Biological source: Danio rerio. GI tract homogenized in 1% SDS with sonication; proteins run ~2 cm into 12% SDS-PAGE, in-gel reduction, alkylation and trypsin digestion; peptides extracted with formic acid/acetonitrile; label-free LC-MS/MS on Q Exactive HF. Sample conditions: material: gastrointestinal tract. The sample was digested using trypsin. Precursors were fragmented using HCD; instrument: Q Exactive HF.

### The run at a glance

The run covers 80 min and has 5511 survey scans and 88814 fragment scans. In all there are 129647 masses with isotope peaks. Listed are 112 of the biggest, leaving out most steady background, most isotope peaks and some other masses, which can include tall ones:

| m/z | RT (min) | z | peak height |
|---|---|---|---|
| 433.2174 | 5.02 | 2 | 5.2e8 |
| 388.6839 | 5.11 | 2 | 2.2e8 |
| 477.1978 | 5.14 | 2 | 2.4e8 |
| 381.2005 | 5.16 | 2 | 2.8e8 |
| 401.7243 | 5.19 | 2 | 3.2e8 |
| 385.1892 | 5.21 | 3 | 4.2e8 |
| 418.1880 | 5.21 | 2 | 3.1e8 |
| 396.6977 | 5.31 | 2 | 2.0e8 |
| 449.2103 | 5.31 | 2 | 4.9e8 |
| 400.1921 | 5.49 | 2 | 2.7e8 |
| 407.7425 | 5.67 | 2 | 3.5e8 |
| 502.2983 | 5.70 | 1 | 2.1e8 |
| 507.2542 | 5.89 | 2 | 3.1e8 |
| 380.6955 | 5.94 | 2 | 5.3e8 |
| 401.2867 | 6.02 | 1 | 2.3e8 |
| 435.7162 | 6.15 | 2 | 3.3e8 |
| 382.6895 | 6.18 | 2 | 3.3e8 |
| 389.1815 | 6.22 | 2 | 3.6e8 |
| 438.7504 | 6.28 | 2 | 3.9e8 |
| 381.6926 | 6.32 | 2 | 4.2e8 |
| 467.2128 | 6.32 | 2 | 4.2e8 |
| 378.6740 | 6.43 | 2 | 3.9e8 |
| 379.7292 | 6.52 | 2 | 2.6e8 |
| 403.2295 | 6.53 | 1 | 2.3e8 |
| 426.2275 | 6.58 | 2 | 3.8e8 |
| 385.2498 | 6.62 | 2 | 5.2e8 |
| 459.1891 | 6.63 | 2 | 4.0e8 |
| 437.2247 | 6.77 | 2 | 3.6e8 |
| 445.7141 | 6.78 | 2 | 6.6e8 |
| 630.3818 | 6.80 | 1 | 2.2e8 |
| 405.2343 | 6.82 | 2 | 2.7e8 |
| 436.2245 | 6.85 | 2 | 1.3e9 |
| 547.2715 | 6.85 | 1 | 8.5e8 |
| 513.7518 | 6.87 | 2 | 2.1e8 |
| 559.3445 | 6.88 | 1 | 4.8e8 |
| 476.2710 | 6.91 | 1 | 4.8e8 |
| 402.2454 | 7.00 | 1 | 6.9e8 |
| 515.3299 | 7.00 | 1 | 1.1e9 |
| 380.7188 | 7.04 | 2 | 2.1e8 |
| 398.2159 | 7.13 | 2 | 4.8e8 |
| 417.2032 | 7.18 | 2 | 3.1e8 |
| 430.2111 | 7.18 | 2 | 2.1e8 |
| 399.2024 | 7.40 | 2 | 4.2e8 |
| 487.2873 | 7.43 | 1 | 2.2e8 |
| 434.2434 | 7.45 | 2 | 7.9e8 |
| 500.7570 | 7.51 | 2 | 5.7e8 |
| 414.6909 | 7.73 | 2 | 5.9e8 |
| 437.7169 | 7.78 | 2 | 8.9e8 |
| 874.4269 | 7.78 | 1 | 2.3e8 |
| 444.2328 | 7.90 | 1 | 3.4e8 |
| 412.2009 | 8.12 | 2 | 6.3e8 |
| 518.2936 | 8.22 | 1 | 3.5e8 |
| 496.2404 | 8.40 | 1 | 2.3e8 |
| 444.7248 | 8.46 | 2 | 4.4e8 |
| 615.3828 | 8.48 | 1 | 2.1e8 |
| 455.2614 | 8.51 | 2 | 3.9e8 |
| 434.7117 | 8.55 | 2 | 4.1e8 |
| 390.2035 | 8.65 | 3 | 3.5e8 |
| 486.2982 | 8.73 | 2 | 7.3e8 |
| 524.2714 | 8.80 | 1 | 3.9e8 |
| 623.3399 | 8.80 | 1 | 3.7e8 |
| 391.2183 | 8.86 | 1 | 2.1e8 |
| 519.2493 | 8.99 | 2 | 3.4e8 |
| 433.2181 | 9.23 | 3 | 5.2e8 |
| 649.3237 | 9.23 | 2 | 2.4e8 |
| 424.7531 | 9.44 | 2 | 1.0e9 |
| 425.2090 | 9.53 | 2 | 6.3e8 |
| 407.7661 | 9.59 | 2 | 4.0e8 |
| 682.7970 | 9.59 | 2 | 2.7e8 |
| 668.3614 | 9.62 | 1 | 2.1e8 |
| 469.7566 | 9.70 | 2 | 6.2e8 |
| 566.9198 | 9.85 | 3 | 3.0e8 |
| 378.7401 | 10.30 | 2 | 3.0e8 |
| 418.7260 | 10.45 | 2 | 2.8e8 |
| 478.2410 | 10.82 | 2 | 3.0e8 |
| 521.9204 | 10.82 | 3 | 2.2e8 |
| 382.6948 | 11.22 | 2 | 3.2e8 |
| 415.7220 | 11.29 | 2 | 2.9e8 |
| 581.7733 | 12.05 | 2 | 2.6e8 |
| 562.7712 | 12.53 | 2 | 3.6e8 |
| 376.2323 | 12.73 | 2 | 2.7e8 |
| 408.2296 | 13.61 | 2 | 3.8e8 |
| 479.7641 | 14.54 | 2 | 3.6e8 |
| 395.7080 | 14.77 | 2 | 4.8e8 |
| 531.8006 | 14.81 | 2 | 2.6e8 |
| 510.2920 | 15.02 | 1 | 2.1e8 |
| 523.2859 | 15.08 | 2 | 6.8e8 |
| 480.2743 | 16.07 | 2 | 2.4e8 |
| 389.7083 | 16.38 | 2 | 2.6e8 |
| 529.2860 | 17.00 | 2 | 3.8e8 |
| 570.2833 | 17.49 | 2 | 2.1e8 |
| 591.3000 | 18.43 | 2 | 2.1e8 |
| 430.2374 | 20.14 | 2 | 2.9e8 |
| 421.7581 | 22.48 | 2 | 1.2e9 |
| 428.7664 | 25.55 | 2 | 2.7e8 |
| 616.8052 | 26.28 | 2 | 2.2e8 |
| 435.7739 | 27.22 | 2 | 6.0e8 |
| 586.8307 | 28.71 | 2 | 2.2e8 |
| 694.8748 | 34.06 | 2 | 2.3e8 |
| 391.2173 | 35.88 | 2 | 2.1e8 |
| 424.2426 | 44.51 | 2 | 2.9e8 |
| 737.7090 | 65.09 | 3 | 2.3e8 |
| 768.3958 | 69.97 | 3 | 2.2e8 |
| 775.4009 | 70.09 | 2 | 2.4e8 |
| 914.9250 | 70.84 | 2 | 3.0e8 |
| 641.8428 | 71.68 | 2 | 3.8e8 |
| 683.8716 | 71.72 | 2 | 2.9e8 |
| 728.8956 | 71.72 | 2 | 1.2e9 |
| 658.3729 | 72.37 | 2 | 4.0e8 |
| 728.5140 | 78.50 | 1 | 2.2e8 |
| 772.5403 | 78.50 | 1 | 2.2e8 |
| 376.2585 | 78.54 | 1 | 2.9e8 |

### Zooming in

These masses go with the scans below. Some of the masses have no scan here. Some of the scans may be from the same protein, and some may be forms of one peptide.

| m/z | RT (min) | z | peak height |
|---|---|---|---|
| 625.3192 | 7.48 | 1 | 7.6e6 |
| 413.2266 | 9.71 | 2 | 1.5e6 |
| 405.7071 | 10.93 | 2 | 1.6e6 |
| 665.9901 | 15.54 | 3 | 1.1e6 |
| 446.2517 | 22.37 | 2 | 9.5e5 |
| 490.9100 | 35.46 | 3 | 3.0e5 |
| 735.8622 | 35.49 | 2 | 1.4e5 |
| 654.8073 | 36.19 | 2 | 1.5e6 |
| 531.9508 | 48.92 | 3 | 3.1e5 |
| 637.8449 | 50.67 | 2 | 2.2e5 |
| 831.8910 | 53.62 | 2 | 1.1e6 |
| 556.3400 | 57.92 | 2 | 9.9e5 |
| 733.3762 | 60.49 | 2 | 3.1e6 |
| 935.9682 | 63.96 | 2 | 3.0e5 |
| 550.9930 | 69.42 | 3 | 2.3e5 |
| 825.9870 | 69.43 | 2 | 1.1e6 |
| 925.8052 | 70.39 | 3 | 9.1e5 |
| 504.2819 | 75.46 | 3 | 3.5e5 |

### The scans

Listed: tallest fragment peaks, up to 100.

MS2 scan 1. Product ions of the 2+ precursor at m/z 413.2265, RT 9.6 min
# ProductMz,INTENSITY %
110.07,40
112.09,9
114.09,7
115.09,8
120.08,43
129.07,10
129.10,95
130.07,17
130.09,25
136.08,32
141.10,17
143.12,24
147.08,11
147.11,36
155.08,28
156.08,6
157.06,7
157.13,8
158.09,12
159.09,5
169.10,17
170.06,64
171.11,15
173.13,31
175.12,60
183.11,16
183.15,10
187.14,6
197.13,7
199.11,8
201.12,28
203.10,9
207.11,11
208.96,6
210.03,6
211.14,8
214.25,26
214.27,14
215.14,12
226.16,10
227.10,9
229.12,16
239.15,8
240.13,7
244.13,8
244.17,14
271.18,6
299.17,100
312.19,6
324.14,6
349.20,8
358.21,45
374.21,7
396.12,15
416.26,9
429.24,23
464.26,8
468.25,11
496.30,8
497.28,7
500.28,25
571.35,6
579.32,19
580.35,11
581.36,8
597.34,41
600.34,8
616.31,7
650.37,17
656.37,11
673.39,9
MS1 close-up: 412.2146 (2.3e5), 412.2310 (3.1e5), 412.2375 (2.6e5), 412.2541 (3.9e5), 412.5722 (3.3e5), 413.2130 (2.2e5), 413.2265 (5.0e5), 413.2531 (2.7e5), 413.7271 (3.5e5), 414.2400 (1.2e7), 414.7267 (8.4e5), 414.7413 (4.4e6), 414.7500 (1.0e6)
Best match: LDPAAPGGK (confidence 99%)
From: Aldehyde oxidase 6 (aox6, F1Q5R8)
Peaks accounted for:
mz,ion
147.11,y_1
358.21,y_4
429.24,y_5
500.28,y_6
597.34,y_7
299.17,y_7 2+
229.12,b_2
468.25,b_5
129.10,y_1-H2O
130.09,y_1-NH3
244.13,y_3-NH3
201.12,a_2
240.13,int PAA

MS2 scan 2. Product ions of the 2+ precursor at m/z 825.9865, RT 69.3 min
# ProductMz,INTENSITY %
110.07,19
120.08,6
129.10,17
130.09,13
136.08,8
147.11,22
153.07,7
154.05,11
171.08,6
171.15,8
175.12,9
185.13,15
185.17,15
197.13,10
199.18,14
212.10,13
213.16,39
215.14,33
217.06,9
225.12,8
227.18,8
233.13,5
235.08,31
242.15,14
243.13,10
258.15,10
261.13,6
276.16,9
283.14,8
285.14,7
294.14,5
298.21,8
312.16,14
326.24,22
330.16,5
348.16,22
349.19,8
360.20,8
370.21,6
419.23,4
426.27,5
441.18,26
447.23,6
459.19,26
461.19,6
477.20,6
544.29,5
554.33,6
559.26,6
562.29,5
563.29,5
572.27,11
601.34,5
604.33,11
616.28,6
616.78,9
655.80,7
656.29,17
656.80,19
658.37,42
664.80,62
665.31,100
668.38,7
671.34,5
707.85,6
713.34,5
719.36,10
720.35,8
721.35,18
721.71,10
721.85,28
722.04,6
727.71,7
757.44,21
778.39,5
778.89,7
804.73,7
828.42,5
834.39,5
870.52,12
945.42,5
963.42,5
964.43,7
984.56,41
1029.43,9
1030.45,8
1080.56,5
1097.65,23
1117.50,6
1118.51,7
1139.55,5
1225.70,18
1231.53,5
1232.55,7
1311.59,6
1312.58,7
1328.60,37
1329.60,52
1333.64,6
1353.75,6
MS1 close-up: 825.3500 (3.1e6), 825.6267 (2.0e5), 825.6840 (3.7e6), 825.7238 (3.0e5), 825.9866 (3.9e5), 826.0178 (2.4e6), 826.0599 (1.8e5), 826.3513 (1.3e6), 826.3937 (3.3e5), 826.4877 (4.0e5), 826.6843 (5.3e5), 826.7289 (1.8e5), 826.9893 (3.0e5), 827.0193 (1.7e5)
Best match: ALLQQINLVGGQQIR (confidence 99%)
From: Aldehyde oxidase 6 (aox6, F1Q5R8)
Peaks accounted for:
mz,ion
175.12,y_1
601.34,y_5
658.37,y_6
757.44,y_7
870.52,y_8
984.56,y_9
1097.65,y_10
1225.70,y_11
185.13,b_2
298.21,b_3
426.27,b_4
554.33,b_5

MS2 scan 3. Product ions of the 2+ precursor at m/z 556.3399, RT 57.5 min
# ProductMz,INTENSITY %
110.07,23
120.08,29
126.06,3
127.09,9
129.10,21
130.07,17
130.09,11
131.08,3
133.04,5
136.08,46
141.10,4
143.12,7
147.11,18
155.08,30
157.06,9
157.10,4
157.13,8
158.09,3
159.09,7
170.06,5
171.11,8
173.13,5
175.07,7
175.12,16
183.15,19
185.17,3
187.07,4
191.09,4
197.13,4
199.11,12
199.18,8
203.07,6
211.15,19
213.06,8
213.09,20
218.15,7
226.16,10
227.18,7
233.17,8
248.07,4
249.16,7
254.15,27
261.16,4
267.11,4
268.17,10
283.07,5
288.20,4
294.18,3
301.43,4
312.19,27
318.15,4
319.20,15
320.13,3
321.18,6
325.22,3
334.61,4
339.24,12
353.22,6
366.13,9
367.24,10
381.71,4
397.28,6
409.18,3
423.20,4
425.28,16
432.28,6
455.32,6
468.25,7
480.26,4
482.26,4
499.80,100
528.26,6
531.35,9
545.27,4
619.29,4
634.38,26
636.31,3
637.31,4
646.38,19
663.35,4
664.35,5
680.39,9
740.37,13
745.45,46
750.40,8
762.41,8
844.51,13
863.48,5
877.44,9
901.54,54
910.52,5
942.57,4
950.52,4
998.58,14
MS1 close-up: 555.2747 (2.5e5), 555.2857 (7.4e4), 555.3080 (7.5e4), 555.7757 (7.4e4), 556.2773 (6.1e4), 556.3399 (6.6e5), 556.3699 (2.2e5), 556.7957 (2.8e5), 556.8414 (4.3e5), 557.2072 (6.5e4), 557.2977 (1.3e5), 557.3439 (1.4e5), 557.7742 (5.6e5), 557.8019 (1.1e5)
Best match: LPGVVDVITAK (confidence 99%)
From: Aldehyde oxidase 6 (aox6, F1Q5R8)
Peaks accounted for:
mz,ion
147.11,y_1
218.15,y_2
319.20,y_3
432.28,y_4
531.35,y_5
646.38,y_6
745.45,y_7
844.51,y_8
901.54,y_9
998.58,y_10
499.80,y_10 2+
211.15,b_2
268.17,b_3
367.24,b_4
680.39,b_7
129.10,y_1-H2O
130.09,y_1-NH3
183.15,a_2
339.24,a_4
254.15,int PGV
353.22,int PGVV
468.25,int PGVVD

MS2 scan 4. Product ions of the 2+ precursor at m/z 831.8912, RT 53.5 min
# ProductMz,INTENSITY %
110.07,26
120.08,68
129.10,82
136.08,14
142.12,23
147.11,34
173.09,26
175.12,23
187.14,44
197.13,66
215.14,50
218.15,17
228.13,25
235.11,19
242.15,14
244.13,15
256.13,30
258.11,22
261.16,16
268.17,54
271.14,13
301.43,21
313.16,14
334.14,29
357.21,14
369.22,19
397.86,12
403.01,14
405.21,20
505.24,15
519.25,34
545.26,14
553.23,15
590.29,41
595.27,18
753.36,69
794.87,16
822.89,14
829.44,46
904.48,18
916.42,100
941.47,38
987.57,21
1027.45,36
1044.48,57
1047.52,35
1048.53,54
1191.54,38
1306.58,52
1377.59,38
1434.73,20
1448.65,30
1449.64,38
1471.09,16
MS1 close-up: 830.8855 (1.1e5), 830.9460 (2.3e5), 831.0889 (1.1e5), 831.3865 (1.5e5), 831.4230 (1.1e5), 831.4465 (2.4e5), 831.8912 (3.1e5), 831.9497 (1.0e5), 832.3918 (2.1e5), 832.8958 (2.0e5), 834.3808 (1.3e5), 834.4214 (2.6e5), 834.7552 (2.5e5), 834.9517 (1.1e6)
Best match: ITAADFQYYANSGNK (confidence 99%)
From: Aldehyde oxidase 6 (aox6, F1Q5R8)
Peaks accounted for:
mz,ion
147.11,y_1
261.16,y_2
405.21,y_4
519.25,y_5
590.29,y_6
753.36,y_7
916.42,y_8
1044.48,y_9
1191.54,y_10
1306.58,y_11
1448.65,y_13
215.14,b_2
357.21,b_4
129.10,y_1-H2O
244.13,y_2-NH3
1027.45,y_9-NH3
197.13,b_2-H2O
268.17,b_3-H2O
187.14,a_2
822.89,p-H2O 2+
173.09,int TA
235.11,int YA
258.11,int AAD
334.14,int ADF
120.08,imm(F)
136.08,imm(Y)
1449.64,y_13 M+1

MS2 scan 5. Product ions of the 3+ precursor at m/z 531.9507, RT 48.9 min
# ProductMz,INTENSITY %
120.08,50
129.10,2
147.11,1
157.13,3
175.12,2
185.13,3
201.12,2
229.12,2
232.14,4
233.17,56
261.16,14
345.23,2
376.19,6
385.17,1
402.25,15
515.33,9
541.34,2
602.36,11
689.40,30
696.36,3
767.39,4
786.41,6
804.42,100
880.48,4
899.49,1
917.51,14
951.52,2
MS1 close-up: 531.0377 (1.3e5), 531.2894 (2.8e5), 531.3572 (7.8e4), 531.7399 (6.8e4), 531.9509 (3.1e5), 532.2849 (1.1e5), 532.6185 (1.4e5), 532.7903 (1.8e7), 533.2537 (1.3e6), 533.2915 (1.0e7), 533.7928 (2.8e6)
Best match: unidentified
Part of the spectrum fits: FLDSSIGIGR, charge 2, m/z 532.79; its peaks: y_1 175.12, y_2 232.14, b_2 261.16, b_3 376.19, y_4 402.25, y_5 515.33, y_6 602.36, y_7 689.40, y_8 804.42, y_9 917.51

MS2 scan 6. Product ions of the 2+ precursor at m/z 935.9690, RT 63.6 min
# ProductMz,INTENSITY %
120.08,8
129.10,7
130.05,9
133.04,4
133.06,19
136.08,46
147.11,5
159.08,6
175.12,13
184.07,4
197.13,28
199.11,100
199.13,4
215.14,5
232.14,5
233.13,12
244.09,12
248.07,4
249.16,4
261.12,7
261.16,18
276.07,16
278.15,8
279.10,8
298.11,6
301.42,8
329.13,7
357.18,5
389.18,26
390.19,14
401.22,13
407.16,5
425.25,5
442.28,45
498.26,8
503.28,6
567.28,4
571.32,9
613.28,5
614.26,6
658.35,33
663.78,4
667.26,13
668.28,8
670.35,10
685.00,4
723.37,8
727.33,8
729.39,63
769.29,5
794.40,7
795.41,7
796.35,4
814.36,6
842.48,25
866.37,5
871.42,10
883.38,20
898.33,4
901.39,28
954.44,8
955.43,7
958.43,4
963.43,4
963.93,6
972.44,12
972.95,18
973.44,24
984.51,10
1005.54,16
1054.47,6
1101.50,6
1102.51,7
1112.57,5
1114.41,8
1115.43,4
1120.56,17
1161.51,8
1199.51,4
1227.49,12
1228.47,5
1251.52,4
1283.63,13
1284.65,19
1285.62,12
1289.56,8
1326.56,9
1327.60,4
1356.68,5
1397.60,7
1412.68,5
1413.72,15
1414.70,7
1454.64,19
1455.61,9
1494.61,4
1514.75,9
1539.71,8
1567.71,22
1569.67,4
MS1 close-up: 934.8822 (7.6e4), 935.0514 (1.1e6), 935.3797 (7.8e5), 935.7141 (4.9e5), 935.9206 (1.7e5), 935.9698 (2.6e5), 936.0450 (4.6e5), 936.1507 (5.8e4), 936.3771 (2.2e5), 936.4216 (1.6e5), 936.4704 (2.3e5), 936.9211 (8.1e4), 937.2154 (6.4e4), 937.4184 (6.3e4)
Best match: DAGLTGPFQLNSPATPER (confidence 90%)
From: Aldehyde oxidase 6 (aox6, F1Q5R8)
Peaks accounted for:
mz,ion
175.12,y_1
401.22,y_3
670.35,y_6
871.42,y_8
984.51,y_9
1112.57,y_10
1356.68,y_12
1413.72,y_13
1514.75,y_14
244.09,b_3
357.18,b_4
159.08,a_2
120.08,imm(F)

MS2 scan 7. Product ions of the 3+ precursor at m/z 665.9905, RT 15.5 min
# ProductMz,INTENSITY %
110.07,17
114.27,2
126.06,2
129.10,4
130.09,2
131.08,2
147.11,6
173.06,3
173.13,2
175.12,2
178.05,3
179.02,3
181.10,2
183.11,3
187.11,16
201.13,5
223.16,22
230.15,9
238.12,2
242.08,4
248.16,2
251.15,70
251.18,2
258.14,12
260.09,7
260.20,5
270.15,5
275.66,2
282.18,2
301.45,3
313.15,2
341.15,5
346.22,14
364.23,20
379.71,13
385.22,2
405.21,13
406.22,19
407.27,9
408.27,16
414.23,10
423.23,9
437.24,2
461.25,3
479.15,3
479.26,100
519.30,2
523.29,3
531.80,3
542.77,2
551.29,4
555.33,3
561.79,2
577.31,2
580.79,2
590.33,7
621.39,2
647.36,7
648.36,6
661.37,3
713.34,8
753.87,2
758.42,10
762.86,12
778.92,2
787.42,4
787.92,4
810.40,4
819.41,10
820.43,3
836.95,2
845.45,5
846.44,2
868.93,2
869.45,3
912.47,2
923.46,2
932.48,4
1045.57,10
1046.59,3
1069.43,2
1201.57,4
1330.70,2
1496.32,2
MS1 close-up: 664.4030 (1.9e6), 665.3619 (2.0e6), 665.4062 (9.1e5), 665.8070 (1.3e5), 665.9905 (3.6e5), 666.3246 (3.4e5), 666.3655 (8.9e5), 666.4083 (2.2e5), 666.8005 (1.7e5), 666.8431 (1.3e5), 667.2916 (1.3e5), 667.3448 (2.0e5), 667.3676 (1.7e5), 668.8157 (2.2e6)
Best match: DGSVLVSHGGAEM(ox)GQGLHTK (confidence 99%)
From: Aldehyde oxidase 6 (aox6, F1Q5R8)
Peaks accounted for:
mz,ion
147.11,y_1
248.16,y_2
385.22,y_3
555.33,y_5
1201.57,y_12
713.34,y_14 2+
762.86,y_15 2+
819.41,y_16 2+
912.47,y_18 2+
173.06,b_2
260.09,b_3
129.10,y_1-H2O
130.09,y_1-NH3
230.15,y_2-H2O
753.87,y_15-H2O 2+
787.42,y_16-CH4SO 2+
810.40,y_16-H2O 2+
242.08,b_3-H2O
341.15,b_4-H2O
110.07,imm(H)
787.92,y_16-CH4SO 2+ M+1

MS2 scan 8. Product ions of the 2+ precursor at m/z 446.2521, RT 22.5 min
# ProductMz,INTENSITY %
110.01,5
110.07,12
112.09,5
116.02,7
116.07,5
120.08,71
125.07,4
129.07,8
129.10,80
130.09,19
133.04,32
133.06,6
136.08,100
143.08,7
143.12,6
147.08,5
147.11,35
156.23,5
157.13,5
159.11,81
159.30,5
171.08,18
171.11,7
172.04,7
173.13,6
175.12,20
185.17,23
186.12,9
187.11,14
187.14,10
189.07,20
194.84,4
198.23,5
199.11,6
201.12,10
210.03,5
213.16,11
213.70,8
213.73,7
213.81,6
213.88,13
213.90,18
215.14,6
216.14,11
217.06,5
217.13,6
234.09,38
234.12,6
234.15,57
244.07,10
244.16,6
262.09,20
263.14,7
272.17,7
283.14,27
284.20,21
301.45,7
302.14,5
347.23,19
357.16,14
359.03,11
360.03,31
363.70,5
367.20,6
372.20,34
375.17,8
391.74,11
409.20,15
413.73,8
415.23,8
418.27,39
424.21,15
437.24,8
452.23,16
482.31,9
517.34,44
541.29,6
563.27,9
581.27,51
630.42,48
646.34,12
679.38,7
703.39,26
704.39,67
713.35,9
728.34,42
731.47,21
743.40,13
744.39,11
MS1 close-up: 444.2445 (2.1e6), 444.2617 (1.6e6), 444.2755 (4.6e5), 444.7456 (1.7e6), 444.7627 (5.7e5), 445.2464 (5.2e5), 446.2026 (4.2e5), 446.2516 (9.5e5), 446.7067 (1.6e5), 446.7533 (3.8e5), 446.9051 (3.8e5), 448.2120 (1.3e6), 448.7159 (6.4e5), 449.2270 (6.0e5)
Best match: C(cam)TLVALSK (confidence 99%)
From: Aldehyde oxidase 6 (aox6, F1Q5R8)
Peaks accounted for:
mz,ion
147.11,y_1
234.15,y_2
347.23,y_3
418.27,y_4
517.34,y_5
630.42,y_6
731.47,y_7
262.09,b_2
375.17,b_3
129.10,y_1-H2O
130.09,y_1-NH3
216.14,y_2-H2O
201.12,y_4-NH3 2+
244.07,b_2-H2O
357.16,b_3-H2O
133.04,a_1
234.09,a_2
284.20,int LVA

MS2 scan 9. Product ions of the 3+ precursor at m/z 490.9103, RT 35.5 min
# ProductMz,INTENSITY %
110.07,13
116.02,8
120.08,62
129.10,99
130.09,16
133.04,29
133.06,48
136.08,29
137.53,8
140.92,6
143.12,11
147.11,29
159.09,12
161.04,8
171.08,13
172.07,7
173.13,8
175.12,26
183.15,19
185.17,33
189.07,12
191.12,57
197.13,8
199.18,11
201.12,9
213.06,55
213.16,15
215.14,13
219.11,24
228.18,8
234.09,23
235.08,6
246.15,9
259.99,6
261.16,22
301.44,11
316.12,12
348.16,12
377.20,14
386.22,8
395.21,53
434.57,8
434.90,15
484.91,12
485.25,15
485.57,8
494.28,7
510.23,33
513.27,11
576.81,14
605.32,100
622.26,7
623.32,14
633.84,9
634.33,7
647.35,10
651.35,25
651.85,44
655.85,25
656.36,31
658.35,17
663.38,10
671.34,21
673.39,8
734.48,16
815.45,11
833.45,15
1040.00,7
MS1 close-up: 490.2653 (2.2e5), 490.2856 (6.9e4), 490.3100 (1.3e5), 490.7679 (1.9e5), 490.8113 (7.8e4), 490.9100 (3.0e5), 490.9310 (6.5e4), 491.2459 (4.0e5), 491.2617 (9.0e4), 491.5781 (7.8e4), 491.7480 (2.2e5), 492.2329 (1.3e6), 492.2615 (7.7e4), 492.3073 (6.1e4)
Best match: C(cam)TGYRPIIDGYR (confidence 99%)
From: Aldehyde oxidase 6 (aox6, F1Q5R8)
Peaks accounted for:
mz,ion
175.12,y_1
395.21,y_3
510.23,y_4
623.32,y_5
833.45,y_7
576.81,y_9 2+
605.32,y_10 2+
655.85,y_11 2+
377.20,y_3-H2O
815.45,y_7-H2O
133.04,a_1
234.09,a_2
136.08,imm(Y)

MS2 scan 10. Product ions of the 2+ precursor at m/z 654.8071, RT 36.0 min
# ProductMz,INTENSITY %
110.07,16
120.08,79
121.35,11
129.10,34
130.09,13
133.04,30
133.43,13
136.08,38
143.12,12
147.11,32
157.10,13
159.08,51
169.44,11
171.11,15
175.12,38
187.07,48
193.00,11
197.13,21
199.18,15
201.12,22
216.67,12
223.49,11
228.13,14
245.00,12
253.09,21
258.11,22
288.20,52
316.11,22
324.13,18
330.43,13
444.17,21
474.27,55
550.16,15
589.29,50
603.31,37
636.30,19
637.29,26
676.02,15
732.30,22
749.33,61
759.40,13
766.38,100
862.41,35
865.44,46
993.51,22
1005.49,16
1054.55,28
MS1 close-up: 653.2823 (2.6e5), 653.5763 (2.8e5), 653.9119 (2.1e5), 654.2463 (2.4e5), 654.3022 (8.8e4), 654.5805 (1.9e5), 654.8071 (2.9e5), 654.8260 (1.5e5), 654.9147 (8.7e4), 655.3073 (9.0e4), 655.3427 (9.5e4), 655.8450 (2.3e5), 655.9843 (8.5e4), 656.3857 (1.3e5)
Best match: DAEQVYEGEIR (confidence 99%)
From: Aldehyde oxidase 6 (aox6, F1Q5R8)
Peaks accounted for:
mz,ion
175.12,y_1
288.20,y_2
474.27,y_4
603.31,y_5
766.38,y_6
865.44,y_7
993.51,y_8
187.07,b_2
316.11,b_3
444.17,b_4
159.08,a_2
228.13,int QV
258.11,int EQ
136.08,imm(Y)

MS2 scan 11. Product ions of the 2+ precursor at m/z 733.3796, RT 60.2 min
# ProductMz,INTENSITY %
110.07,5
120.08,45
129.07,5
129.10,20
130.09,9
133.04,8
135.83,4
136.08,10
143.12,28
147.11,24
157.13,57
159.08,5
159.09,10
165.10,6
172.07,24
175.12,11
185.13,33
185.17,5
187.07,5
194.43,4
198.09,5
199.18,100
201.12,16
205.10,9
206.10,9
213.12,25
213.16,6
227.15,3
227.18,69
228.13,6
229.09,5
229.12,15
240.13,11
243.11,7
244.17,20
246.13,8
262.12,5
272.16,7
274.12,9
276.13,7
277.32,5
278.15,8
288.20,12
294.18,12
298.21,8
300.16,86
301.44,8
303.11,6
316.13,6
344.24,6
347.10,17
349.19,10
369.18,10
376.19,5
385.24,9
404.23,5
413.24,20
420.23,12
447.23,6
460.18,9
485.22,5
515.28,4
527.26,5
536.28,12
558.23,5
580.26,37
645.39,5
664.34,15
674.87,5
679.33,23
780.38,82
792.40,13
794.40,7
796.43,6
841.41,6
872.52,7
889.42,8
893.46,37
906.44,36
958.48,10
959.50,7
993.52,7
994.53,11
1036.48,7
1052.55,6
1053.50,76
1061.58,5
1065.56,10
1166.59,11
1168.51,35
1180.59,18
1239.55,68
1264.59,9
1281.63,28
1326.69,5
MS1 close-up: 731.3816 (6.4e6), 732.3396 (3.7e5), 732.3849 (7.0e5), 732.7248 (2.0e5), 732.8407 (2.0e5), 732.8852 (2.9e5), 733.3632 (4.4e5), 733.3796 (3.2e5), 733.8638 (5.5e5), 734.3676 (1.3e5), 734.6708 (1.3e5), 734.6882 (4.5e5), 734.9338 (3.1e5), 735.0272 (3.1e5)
Best match: AIDLFNQQNQFK (confidence 90%)
From: Aldehyde oxidase 6 (aox6, F1Q5R8)
Peaks accounted for:
mz,ion
147.11,y_1
294.18,y_2
536.28,y_4
664.34,y_5
792.40,y_6
906.44,y_7
1053.50,y_8
527.26,y_8 2+
1166.59,y_9
1281.63,y_10
185.13,b_2
300.16,b_3
413.24,b_4
129.10,y_1-H2O
130.09,y_1-NH3
404.23,y_3-H2O
889.42,y_7-NH3
1036.48,y_8-NH3
1264.59,y_10-NH3
157.13,a_2
272.16,a_3
385.24,a_4
376.19,int DLF
120.08,imm(F)
Probable second peptide in the scan: LLADC(cam)ITVC(cam)AAMK, charge 2, m/z 733.36; its peaks: b_2 227.18, y_2 278.15, b_3 298.21, y_3 349.19, y_4 420.23, y_5 580.26, y_6 679.33, y_7 780.38, y_8 893.46, y_10 1168.51, y_11 1239.55

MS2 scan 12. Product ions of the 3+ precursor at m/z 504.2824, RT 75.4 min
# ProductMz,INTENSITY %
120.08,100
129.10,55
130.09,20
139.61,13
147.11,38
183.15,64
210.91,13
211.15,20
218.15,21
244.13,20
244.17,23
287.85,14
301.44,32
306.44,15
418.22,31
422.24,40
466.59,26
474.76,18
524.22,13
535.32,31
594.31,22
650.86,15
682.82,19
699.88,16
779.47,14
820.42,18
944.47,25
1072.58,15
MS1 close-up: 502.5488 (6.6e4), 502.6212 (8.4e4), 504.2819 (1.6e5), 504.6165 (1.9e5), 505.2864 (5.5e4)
Best match: LPIDKDFFLGFAK (confidence 99%)
From: Aldehyde oxidase 6 (aox6, F1Q5R8)
Peaks accounted for:
mz,ion
147.11,y_1
218.15,y_2
422.24,y_4
535.32,y_5
944.47,y_8
1072.58,y_9
594.31,y_10 2+
650.86,y_11 2+
466.59,y_12 3+
211.15,b_2
129.10,y_1-H2O
130.09,y_1-NH3
183.15,a_2
244.13,int DK
120.08,imm(F)

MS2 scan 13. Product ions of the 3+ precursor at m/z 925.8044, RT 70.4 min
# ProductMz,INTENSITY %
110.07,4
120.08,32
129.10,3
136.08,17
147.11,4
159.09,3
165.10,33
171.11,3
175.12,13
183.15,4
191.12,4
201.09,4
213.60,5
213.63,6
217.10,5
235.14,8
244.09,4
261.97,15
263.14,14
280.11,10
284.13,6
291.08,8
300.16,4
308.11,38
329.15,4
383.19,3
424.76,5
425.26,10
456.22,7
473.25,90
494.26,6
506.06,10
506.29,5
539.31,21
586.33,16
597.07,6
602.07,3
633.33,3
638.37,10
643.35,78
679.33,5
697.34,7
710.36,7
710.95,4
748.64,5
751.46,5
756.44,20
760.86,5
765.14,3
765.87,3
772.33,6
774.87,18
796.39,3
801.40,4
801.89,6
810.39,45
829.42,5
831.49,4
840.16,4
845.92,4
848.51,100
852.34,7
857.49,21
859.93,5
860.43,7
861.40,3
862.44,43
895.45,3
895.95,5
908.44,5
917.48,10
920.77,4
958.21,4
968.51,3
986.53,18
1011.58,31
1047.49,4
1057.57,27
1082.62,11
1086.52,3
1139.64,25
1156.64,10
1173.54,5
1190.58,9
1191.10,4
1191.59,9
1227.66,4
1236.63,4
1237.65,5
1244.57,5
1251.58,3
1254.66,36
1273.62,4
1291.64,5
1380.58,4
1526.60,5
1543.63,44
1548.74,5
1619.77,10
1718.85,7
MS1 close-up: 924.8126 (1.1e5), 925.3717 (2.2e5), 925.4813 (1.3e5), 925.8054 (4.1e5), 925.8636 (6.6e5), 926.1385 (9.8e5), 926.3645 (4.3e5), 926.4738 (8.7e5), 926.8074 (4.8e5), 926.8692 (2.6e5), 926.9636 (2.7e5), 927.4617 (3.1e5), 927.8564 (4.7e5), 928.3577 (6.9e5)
Best match: VYLSTQHPTYTQEAVAETLGIPSNR (confidence 99%)
From: Aldehyde oxidase 6 (aox6, F1Q5R8)
Peaks accounted for:
mz,ion
175.12,y_1
473.25,y_4
586.33,y_5
643.35,y_6
756.44,y_7
857.49,y_8
986.53,y_9
1057.57,y_10
1156.64,y_11
263.14,b_2
829.42,b_7
1190.58,b_10
1291.64,b_11
710.36,b_12 2+
1548.74,b_13
774.87,b_13 2+
1619.77,b_14
810.39,b_14 2+
1718.85,b_15
859.93,b_15 2+
895.45,b_16 2+
456.22,y_4-NH3
1273.62,b_11-H2O
765.87,b_13-H2O 2+
801.40,b_14-H2O 2+
801.89,b_14-NH3 2+
235.14,a_2
171.11,int AV
201.09,int EA
300.16,int EAV
329.15,int QEA
110.07,imm(H)
136.08,imm(Y)
860.43,b_15 2+ M+1
895.95,b_16 2+ M+1
1191.59,b_10 M+1

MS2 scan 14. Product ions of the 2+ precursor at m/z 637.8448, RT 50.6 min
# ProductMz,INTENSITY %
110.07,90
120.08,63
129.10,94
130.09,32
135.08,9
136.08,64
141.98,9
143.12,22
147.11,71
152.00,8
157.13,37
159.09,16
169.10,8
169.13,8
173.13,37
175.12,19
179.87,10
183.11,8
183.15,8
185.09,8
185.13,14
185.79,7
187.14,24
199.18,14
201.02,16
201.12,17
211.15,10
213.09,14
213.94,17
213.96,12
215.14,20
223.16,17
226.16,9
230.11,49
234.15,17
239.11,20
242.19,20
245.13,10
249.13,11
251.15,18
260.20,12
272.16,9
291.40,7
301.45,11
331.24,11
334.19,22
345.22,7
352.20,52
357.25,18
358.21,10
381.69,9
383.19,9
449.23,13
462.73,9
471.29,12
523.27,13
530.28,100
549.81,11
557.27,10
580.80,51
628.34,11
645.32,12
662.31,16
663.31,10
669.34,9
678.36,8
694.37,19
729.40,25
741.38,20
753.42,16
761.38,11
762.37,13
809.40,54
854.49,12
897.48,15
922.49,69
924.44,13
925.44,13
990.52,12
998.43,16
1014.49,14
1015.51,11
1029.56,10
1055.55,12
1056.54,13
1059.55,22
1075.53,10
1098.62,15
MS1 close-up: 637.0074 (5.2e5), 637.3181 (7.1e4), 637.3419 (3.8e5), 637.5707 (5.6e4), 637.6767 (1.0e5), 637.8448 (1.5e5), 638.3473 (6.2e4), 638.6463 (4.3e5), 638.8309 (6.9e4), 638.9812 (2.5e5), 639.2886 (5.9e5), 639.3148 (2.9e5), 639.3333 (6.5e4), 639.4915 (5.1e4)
Best match: ITHIDFSEALK picked at isotope +1 (confidence 99%)
From: Aldehyde oxidase 6 (aox6, F1Q5R8)
Peaks accounted for:
mz,ion
147.11,y_1
260.20,y_2
331.24,y_3
694.37,y_6
809.40,y_7
922.49,y_8
1059.55,y_9
530.28,y_9 2+
580.80,y_10 2+
215.14,b_2
352.20,b_3
1014.49,b_9
129.10,y_1-H2O
130.09,y_1-NH3
242.19,y_2-H2O
334.19,b_3-H2O
925.44,b_8-H2O
187.14,a_2
628.34,p-H2O 2+
157.13,int AL-CO
185.13,int AL
223.16,int HI-CO
239.11,int TH
251.15,int HI
110.07,imm(H)
120.08,imm(F)

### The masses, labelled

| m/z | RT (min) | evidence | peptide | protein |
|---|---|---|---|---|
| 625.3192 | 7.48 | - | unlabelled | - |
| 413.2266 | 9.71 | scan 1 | LDPAAPGGK | aox6 |
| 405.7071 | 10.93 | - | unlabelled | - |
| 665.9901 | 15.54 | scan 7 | DGSVLVSHGGAEM(ox)GQGLHTK | aox6 |
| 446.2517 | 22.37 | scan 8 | C(cam)TLVALSK | aox6 |
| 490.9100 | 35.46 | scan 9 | C(cam)TGYRPIIDGYR | aox6 |
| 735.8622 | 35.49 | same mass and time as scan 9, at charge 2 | C(cam)TGYRPIIDGYR | aox6 |
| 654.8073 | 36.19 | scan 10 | DAEQVYEGEIR | aox6 |
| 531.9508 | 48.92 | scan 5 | unlabelled | - |
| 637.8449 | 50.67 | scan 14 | ITHIDFSEALK picked at isotope +1 | aox6 |
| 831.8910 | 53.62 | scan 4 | ITAADFQYYANSGNK | aox6 |
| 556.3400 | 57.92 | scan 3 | LPGVVDVITAK | aox6 |
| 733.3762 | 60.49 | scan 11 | AIDLFNQQNQFK | aox6 |
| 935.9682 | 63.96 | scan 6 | DAGLTGPFQLNSPATPER | aox6 |
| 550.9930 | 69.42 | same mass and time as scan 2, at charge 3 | ALLQQINLVGGQQIR | aox6 |
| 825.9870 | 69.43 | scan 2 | ALLQQINLVGGQQIR | aox6 |
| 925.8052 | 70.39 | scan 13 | VYLSTQHPTYTQEAVAETLGIPSNR | aox6 |
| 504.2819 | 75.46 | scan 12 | LPIDKDFFLGFAK | aox6 |

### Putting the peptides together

- Scans 1, 2, 3, 4, 6, 7, 8, 9, 10, 11, 12, 13 and 14: 13 peptides of Aldehyde oxidase 6 (aox6, F1Q5R8). These scans cover residues 154-165, 332-346, 373-380, 386-398, 499-507, 619-640, 729-739, 766-790, 860-874, 987-998, 1030-1049 and 1288-1305 of its 1338 residues.